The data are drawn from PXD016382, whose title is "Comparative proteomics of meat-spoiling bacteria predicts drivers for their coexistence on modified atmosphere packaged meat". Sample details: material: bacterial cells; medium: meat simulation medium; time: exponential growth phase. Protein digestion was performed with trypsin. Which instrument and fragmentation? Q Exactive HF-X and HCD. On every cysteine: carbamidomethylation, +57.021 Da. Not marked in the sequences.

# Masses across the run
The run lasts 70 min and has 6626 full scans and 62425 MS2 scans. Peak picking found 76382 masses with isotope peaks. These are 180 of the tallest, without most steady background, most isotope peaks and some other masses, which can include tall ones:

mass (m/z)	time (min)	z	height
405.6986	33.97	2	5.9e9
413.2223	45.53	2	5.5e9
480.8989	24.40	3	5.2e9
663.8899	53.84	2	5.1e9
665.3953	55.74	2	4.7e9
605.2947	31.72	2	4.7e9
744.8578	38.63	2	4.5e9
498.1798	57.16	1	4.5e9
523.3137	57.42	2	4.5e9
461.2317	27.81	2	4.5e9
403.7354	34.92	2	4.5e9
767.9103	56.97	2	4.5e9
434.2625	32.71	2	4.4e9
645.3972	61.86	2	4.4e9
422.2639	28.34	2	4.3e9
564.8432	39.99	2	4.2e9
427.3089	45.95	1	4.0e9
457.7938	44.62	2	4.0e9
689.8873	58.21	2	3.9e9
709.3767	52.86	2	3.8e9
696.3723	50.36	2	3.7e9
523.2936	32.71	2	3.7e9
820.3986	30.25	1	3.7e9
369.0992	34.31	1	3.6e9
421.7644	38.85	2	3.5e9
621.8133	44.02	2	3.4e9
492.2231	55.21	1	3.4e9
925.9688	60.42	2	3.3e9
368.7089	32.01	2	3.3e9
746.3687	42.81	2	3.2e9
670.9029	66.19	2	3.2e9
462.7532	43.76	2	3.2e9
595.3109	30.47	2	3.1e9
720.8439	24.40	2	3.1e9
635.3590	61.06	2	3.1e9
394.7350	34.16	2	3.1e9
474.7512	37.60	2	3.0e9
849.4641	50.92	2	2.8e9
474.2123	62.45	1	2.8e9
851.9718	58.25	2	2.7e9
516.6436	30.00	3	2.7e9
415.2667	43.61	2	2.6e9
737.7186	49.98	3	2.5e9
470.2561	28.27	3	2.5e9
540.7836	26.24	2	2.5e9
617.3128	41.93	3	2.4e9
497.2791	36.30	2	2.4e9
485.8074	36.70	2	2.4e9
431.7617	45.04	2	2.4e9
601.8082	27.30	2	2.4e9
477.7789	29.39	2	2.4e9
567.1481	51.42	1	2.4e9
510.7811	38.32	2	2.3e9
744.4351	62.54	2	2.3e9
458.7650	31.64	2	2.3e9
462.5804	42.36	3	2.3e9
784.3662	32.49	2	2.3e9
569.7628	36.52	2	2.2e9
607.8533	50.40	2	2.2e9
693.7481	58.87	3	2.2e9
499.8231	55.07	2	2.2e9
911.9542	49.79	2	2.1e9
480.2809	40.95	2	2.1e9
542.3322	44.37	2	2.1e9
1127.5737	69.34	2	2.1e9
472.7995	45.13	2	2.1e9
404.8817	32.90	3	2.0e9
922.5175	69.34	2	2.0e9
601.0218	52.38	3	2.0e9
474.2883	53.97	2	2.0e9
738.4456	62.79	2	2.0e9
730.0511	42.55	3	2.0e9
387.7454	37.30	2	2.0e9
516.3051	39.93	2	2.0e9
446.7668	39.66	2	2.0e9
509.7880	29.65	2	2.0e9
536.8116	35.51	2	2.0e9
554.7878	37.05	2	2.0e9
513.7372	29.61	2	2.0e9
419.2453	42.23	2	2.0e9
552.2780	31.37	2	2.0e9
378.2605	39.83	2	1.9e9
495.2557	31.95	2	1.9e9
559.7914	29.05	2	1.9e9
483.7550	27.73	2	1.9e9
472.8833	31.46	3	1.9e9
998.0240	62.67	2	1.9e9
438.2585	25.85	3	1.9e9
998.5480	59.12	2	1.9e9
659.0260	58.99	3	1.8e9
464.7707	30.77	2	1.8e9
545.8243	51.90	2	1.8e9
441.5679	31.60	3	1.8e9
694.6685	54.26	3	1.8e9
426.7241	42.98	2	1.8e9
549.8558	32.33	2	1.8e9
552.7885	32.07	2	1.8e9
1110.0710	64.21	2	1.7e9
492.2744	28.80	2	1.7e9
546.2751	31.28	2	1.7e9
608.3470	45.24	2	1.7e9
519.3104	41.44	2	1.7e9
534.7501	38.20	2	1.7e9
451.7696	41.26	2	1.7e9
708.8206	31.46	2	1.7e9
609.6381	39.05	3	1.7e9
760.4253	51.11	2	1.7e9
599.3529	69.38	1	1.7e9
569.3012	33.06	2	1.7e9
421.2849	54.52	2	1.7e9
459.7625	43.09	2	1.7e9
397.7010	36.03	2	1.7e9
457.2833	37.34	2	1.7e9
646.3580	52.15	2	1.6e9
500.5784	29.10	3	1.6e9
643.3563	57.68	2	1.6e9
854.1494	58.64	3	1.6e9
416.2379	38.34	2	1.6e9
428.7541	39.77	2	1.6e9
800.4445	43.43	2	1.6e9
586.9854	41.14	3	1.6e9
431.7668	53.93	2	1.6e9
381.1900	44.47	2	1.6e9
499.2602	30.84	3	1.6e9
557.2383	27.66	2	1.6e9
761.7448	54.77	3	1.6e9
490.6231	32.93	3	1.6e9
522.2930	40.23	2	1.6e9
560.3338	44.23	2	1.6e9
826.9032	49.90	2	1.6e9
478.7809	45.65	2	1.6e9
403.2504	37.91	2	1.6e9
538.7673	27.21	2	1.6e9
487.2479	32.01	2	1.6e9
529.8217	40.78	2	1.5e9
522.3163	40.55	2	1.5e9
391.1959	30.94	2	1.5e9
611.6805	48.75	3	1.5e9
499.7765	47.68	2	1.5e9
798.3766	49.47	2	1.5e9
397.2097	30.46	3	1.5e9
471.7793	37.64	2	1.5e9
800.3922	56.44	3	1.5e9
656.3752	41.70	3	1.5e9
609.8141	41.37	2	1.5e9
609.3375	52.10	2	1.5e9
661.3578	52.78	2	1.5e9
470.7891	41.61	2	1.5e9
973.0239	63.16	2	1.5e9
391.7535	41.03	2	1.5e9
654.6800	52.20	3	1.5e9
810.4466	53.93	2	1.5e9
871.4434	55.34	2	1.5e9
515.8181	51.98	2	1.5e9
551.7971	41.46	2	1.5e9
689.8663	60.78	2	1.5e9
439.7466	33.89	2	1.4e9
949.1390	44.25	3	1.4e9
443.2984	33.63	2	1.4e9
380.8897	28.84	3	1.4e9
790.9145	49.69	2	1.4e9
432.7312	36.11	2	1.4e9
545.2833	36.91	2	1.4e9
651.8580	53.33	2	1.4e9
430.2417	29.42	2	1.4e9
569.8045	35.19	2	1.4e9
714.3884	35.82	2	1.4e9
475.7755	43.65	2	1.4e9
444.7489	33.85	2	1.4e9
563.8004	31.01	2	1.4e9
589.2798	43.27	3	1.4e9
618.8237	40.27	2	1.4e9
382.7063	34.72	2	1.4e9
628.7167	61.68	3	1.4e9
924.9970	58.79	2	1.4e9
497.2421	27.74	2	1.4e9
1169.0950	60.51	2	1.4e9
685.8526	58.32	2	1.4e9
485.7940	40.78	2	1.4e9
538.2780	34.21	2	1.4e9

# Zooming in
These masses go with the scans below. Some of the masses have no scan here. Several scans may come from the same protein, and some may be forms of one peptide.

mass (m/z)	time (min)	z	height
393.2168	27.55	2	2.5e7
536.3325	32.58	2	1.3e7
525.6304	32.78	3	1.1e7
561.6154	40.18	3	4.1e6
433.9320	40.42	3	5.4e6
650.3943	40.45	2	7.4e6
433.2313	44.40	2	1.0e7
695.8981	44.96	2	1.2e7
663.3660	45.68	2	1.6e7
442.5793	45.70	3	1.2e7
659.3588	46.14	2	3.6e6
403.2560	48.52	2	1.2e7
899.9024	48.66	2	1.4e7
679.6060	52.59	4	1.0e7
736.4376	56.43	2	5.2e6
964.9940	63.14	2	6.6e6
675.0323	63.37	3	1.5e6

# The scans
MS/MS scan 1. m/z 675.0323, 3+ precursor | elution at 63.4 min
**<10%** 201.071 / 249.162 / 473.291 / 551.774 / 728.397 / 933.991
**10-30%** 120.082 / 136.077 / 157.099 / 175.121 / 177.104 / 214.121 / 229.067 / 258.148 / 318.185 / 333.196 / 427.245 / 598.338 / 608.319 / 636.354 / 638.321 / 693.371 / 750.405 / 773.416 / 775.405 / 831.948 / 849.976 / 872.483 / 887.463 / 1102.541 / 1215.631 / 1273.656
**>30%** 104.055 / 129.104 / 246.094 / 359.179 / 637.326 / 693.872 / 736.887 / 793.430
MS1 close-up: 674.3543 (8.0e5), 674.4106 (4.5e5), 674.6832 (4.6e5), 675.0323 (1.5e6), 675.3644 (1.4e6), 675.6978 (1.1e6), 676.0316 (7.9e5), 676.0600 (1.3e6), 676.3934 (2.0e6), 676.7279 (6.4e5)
Fragment annotation:
mz,ion
637.33,b6
129.10,a2
693.87,b13 2+
104.06,M immonium
775.41,y13 2+
136.08,Y immonium
120.08,F immonium
887.46,y7
831.95,y14 2+
157.10,b2
175.12,y1
750.41,y6
214.12,b3
1273.66,b12
318.19,internal GFL
933.99,y16 2+
Putative IDs:
- GVGFLYISEGIHLPSFMR (prob. 99%)

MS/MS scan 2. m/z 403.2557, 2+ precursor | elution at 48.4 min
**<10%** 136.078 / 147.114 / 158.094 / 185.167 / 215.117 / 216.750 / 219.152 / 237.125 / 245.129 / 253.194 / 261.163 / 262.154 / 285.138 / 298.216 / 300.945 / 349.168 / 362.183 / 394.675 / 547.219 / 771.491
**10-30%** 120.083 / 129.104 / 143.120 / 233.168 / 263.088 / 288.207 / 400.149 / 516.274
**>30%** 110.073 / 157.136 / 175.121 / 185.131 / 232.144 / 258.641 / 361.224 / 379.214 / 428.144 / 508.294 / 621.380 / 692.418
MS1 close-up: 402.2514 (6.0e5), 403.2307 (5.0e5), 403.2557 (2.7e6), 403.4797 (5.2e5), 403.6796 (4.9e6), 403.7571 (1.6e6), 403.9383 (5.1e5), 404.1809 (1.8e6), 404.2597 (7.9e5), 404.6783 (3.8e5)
Fragment annotation:
mz,ion
621.38,y5
508.29,y4
157.14,a2
185.13,b2
692.42,y6
361.22,y3
175.12,y1
120.08,F immonium
233.17,internal LF-CO
261.16,internal LF
262.15,y2
298.22,b3
245.13,y2-NH3
158.09,y1-NH3
Putative IDs:
- LALFVSR (prob. 99%)

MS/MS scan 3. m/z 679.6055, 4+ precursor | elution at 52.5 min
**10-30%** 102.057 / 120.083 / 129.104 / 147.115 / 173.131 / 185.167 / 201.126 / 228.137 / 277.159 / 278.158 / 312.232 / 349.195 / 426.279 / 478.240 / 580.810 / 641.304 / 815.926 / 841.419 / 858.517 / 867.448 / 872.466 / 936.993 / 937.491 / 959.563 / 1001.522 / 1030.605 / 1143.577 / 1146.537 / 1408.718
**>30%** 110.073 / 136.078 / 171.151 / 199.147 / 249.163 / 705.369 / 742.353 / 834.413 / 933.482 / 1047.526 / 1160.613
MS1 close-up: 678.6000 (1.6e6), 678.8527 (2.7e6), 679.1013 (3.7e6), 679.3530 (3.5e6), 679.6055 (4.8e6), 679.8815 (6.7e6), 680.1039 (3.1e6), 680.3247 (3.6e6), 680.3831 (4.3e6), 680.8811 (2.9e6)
Fragment annotation:
mz,ion
136.08,Y immonium
249.16,a2
742.35,y6
110.07,H immonium
147.12,y1
349.20,y3
937.49,b17 2+ M+1
815.93,b15 2+
129.10,y1-H2O
641.30,y5
478.24,y4
278.16,y2
867.45,b8-H2O
936.99,b17 2+
872.47,b16 2+
841.42,y7
102.06,E immonium
1408.72,y12
277.16,b2
Putative IDs:
- IYLDHAATSPVHPEVLEVTYEAMK selected as M+2 (prob. 90%)

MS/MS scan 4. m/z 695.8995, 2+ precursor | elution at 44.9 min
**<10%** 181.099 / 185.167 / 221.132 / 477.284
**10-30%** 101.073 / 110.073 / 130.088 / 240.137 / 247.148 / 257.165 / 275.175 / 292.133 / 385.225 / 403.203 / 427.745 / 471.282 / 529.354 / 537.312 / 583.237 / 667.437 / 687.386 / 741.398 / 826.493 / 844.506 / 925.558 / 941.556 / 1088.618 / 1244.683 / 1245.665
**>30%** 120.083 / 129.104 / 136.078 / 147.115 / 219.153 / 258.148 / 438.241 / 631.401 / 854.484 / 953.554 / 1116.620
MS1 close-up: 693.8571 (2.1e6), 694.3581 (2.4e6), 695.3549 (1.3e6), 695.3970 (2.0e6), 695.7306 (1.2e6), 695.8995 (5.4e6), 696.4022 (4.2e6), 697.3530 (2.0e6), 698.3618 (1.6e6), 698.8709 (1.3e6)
Fragment annotation:
mz,ion
953.55,b8
136.08,Y immonium
438.24,y3
129.10,y1-H2O
1116.62,b9
854.48,b7
147.12,y1
258.15,y2-NH3
741.40,b6
687.39,prec-NH3 2+
292.13,internal YQ
925.56,a8
275.18,y2
1244.68,b10
130.09,y1-NH3
427.75,b7 2+
257.17,y2-H2O
385.23,b3
101.07,Q immonium
1088.62,a9
537.31,y4
826.49,a7
477.28,b8 2+
Putative IDs:
- RLDELNLVYQK (prob. 99%)

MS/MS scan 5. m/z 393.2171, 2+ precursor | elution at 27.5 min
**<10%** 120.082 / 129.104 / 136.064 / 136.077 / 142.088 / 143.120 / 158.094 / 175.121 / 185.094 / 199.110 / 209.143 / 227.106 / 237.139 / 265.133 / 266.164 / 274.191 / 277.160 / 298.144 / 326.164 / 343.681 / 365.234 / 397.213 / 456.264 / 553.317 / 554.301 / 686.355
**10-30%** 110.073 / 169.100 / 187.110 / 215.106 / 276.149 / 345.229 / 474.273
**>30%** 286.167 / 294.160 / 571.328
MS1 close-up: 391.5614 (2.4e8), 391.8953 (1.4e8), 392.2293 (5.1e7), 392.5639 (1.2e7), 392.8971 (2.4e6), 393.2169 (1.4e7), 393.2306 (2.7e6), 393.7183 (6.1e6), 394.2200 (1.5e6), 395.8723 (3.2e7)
Fragment annotation:
mz,ion
286.17,y5 2+
571.33,y5
474.27,y4
345.23,y3
187.11,a2
215.11,b2
175.12,y1
199.11,internal PE-CO
227.11,internal PE
686.36,y6
277.16,y5-H2O 2+
298.14,internal PEA
554.30,y5-NH3
343.68,y6 2+
456.26,y4-H2O
274.19,y2
158.09,y1-NH3
397.21,internal PEAV
553.32,y5-H2O
Putative IDs:
- VDPEAVR (prob. 99%)

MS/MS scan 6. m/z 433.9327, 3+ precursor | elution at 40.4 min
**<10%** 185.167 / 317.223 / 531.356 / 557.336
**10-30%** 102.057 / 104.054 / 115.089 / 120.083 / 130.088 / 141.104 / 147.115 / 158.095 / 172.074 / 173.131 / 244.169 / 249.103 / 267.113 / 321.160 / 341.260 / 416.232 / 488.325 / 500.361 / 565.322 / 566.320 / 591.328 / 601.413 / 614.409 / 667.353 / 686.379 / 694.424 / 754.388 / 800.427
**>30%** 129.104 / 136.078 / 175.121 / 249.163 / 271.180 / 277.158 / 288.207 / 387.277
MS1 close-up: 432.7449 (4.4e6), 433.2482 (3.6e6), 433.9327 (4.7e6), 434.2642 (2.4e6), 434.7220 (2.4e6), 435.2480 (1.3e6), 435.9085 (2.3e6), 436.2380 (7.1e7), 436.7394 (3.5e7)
Fragment annotation:
mz,ion
387.28,y3
288.21,y2
271.18,y2-NH3
175.12,y1
158.10,y1-NH3
102.06,E immonium
500.36,y4
800.43,b7
614.41,y5
686.38,b6
341.26,b3
557.34,b5
Putative IDs:
- KLVESENIVLR (prob. 99%)

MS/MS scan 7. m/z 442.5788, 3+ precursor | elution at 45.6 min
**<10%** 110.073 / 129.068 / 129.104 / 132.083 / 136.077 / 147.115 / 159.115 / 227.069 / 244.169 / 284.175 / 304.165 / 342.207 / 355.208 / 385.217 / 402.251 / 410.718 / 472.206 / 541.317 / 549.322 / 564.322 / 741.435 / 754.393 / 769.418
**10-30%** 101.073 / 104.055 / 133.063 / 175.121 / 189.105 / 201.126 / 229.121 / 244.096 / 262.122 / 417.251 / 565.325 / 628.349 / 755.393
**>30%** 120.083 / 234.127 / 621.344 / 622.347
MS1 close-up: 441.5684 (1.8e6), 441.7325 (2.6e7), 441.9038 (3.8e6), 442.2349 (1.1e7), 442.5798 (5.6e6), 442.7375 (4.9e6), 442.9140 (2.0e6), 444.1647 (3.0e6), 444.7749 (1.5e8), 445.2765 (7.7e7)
Fragment annotation:
mz,ion
628.35,y6
244.10,b2
101.07,Q immonium
741.44,y7
129.10,y1-H2O
284.18,y2
541.32,y5
110.07,H immonium
472.21,b4
147.12,y1
227.07,b2-NH3
Putative IDs:
- DQIDLLSVSAHK (prob. 90%)

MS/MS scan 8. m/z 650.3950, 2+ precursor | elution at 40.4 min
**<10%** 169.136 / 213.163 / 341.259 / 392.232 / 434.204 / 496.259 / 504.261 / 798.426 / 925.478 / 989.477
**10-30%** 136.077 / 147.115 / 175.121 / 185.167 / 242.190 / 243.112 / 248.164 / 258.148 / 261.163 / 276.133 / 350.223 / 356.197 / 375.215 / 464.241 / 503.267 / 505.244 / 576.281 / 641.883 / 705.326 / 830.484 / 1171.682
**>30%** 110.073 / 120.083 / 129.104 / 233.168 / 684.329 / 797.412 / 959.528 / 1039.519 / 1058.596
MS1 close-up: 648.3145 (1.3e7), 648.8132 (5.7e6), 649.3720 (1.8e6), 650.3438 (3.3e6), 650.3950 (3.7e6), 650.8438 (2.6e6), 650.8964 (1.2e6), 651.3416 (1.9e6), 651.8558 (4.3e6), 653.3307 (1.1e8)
Fragment annotation:
mz,ion
1058.60,y9
959.53,y8
1171.68,y10
175.12,y1
830.48,y7
641.88,prec-NH3 2+
242.19,b2
341.26,b3
Putative IDs:
- KLVESENIVLR (prob. 99%)
Likely co-fragmented peptide: FINQIGYSETK, charge 2, m/z 650.34; its peaks: y1 147.12, y2 248.16, b2 261.16, y4 464.24, b4 503.27, y6 684.33, y7 797.41, y8 925.48, y9 1039.52

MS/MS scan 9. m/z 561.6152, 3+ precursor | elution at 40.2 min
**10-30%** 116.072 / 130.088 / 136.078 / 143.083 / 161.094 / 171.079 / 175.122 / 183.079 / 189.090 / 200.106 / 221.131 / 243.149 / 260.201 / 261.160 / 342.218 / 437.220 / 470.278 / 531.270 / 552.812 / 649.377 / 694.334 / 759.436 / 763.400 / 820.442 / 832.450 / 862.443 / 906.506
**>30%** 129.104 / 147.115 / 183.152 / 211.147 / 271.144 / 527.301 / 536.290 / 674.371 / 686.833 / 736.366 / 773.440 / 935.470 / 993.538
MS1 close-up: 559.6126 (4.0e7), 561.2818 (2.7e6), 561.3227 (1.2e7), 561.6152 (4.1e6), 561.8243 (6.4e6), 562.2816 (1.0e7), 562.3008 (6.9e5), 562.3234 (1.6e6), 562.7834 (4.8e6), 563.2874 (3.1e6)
Fragment annotation:
mz,ion
147.12,y1
200.11,b2
130.09,y1-NH3
136.08,Y immonium
183.08,b2-NH3
832.45,y7
Putative IDs:
- AQLMDYQAEVEKEK selected as M+1 (prob. 45%)
- something else (prob. 55%)

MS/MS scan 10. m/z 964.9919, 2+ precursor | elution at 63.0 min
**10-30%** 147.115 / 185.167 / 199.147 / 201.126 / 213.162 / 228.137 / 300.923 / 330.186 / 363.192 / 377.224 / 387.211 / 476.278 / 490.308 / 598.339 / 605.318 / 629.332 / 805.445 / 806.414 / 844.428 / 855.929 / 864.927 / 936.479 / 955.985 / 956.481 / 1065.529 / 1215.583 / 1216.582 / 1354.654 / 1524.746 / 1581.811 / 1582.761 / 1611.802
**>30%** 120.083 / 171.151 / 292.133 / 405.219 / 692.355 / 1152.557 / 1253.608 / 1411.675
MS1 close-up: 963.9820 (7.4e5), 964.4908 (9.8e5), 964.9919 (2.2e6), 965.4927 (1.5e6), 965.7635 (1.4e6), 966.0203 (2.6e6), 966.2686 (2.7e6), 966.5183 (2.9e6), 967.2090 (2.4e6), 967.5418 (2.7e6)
Fragment annotation:
mz,ion
1411.68,y13
120.08,F immonium
405.22,b4
1253.61,y11
1152.56,y10
692.36,y6
292.13,internal SFG
363.19,y3
476.28,y4
201.13,b2
1354.65,y12
377.22,a4
936.48,y8
805.45,y7
956.48,prec-NH3 2+
1065.53,y9
330.19,b3-H2O
387.21,b4-H2O
855.93,y16-H2O 2+
147.12,y1
864.93,y16 2+
955.99,prec-H2O 2+
1524.75,y14
228.14,internal GLG
605.32,y5
Putative IDs:
- ISFGLGTTSEMLSELTDK (prob. 99%)

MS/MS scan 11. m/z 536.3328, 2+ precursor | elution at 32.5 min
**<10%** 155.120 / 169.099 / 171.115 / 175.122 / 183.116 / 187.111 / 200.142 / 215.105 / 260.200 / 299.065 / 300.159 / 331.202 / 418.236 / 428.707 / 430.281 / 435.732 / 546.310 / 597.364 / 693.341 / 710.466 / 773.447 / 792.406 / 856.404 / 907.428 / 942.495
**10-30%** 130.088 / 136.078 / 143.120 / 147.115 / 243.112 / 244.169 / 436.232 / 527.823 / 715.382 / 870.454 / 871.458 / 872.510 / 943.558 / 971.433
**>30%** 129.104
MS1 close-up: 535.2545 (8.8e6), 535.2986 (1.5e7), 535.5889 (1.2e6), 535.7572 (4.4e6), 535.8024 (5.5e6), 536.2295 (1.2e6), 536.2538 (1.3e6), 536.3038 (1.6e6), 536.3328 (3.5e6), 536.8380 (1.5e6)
Fragment annotation:
mz,ion
129.10,y1-H2O
147.12,y1
943.56,y9
527.82,prec-NH3 2+
130.09,y1-NH3
200.14,b2
773.45,y7
183.12,b2-NH3
418.24,y4
Putative IDs:
- KAVEIIAAEK (prob. 99%)

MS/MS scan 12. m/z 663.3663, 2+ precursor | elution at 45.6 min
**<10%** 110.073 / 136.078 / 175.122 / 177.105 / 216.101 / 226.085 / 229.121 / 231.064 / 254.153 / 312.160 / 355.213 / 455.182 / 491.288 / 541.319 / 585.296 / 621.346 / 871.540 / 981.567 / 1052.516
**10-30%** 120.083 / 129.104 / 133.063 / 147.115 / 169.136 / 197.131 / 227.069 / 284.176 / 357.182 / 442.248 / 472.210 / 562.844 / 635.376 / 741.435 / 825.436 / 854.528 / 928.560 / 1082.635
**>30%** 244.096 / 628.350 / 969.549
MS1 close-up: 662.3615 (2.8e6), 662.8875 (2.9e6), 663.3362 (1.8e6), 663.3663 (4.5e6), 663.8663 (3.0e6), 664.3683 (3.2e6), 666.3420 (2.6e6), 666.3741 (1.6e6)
The same neutral mass as scan 7, at another charge and at about the same time. The peaks in common include that scan's b2, b4, y1, y2, y5, y6 and y7.
Fragment annotation:
mz,ion
244.10,b2
969.55,y9
628.35,y6
741.44,y7
1082.64,y10
472.21,b4
854.53,y8
442.25,y4
227.07,b2-NH3
284.18,y2
129.10,y1-H2O
357.18,b3
147.12,y1
585.30,b5
226.09,b2-H2O
541.32,y5
229.12,internal ID
216.10,a2
355.21,y3
455.18,b4-NH3
110.07,H immonium
Putative IDs:
- DQIDLLSVSAHK (prob. 99%)

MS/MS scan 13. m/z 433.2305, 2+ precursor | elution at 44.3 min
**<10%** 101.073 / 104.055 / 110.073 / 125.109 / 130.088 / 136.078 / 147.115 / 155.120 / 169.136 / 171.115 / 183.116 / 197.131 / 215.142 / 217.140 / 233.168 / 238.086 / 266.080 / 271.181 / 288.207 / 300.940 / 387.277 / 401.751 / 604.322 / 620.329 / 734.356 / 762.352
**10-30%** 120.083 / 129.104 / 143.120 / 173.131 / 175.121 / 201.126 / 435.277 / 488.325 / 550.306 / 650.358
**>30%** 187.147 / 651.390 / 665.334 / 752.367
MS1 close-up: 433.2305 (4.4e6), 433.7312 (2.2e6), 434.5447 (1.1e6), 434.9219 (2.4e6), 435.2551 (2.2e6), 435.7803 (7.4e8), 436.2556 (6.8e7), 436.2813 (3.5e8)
Fragment annotation:
mz,ion
752.37,y6
665.33,y5
173.13,a2
550.31,y4
435.28,y3
175.12,y1
201.13,b2
120.08,F immonium
271.18,y2-NH3
734.36,y6-H2O
288.21,y2
183.12,b2-H2O
Putative IDs:
- LSDDFLR (prob. 99%)

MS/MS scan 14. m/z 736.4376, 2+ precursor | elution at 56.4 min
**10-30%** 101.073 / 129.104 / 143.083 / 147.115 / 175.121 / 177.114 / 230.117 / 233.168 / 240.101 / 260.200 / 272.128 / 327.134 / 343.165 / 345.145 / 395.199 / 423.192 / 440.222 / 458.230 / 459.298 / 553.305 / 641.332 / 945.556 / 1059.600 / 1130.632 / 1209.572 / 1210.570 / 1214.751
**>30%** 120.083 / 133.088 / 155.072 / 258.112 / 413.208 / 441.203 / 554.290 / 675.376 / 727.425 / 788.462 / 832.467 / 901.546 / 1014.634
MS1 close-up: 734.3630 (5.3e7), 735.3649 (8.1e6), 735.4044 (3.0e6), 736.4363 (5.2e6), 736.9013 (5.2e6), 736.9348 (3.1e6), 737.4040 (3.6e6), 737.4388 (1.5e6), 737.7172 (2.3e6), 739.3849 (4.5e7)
Fragment annotation:
mz,ion
901.55,y8
788.46,y7
675.38,y6
727.43,prec-H2O 2+
441.20,b4-NH3
1014.63,y9
258.11,b2
554.29,b5-NH3
440.22,b4-H2O
1214.75,y11
230.12,a2
459.30,y4
147.12,y1
129.10,y1-H2O
345.15,b3
240.10,b2-H2O
327.13,b3-H2O
260.20,y2
101.07,a1
553.31,b5-H2O
458.23,b4
Putative IDs:
- QESLLLLSEAQLK (prob. 90%)
Likely co-fragmented peptide: AAEAANLPGLGDVFK, charge 2, m/z 736.90; its peaks: b2 143.08, b3 272.13, b4 343.17, b7 641.33, y8 832.47, y9 945.56, y10 1059.60, y11 1130.63

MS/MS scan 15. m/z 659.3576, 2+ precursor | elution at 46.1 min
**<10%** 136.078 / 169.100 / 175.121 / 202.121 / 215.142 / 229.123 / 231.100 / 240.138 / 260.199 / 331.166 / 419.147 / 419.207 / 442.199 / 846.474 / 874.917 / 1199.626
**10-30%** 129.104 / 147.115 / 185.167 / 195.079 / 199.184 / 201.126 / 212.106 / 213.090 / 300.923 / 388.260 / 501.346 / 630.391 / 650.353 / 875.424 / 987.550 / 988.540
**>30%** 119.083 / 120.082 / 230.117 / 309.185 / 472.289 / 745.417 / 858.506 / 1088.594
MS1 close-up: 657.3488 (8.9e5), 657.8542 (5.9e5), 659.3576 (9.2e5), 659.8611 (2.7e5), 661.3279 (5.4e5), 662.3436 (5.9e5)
Fragment annotation:
mz,ion
230.12,b2
1088.59,y9
745.42,y6
858.51,y7
987.55,y8
650.35,prec-H2O 2+
147.12,y1
201.13,internal LD-CO
630.39,y5
501.35,y4
213.09,b2-NH3
129.10,y1-H2O
388.26,y3
212.11,b2-H2O
202.12,a2
229.12,internal LD
231.10,internal TE
331.17,b3
1199.63,y10-NH3
442.20,b4-H2O
260.20,y2
Putative IDs:
- TQTELDELQLK (prob. 99%)

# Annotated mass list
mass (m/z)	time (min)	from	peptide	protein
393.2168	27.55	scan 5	VDPEAVR	cysteine desulfurase (A0AAW9K7R8)
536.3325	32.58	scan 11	KAVEIIAAEK	cysteine desulfurase (A0AAW9K7R8)
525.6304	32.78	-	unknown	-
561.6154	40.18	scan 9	AQLMDYQAEVEKEK selected as M+1 (only a guess)	Uncharacterized protein (A0AAW9K386), if the peptide is right
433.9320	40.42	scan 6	KLVESENIVLR	Uncharacterized protein (A0AAW9K386)
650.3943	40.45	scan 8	KLVESENIVLR	Uncharacterized protein (A0AAW9K386)
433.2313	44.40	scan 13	LSDDFLR	Uncharacterized protein (A0AAW9K386)
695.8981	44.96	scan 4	RLDELNLVYQK	Uncharacterized protein (A0AAW9K386)
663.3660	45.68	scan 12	DQIDLLSVSAHK	cysteine desulfurase (A0AAW9K7R8)
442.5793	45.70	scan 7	DQIDLLSVSAHK	cysteine desulfurase (A0AAW9K7R8)
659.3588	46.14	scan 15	TQTELDELQLK	Uncharacterized protein (A0AAW9K386)
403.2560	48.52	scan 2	LALFVSR	cysteine desulfurase (A0AAW9K7R8)
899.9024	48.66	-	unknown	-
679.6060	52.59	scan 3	IYLDHAATSPVHPEVLEVTYEAMK selected as M+2	cysteine desulfurase (A0AAW9K7R8)
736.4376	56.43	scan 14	QESLLLLSEAQLK	Uncharacterized protein (A0AAW9K386)
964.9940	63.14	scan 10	ISFGLGTTSEMLSELTDK	cysteine desulfurase (A0AAW9K7R8)
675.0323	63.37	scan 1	GVGFLYISEGIHLPSFMR	cysteine desulfurase (A0AAW9K7R8)

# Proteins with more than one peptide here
- Scans 1, 2, 3, 5, 7, 10, 11 and 12: 7 peptides of cysteine desulfurase (RAK27_16445, A0AAW9K7R8). These scans cover residues 4-27, 128-134, 191-202, 208-225, 248-257 and 353-377 of its 381 residues.
- Scans 4, 6, 8, 13, 14 and 15: 5 peptides of Uncharacterized protein (RAK27_16430, A0AAW9K386). These scans cover residues 154-164, 197-209, 232-238, 268-278 and 420-430 of its 441 residues. Scan 9 may belong here too.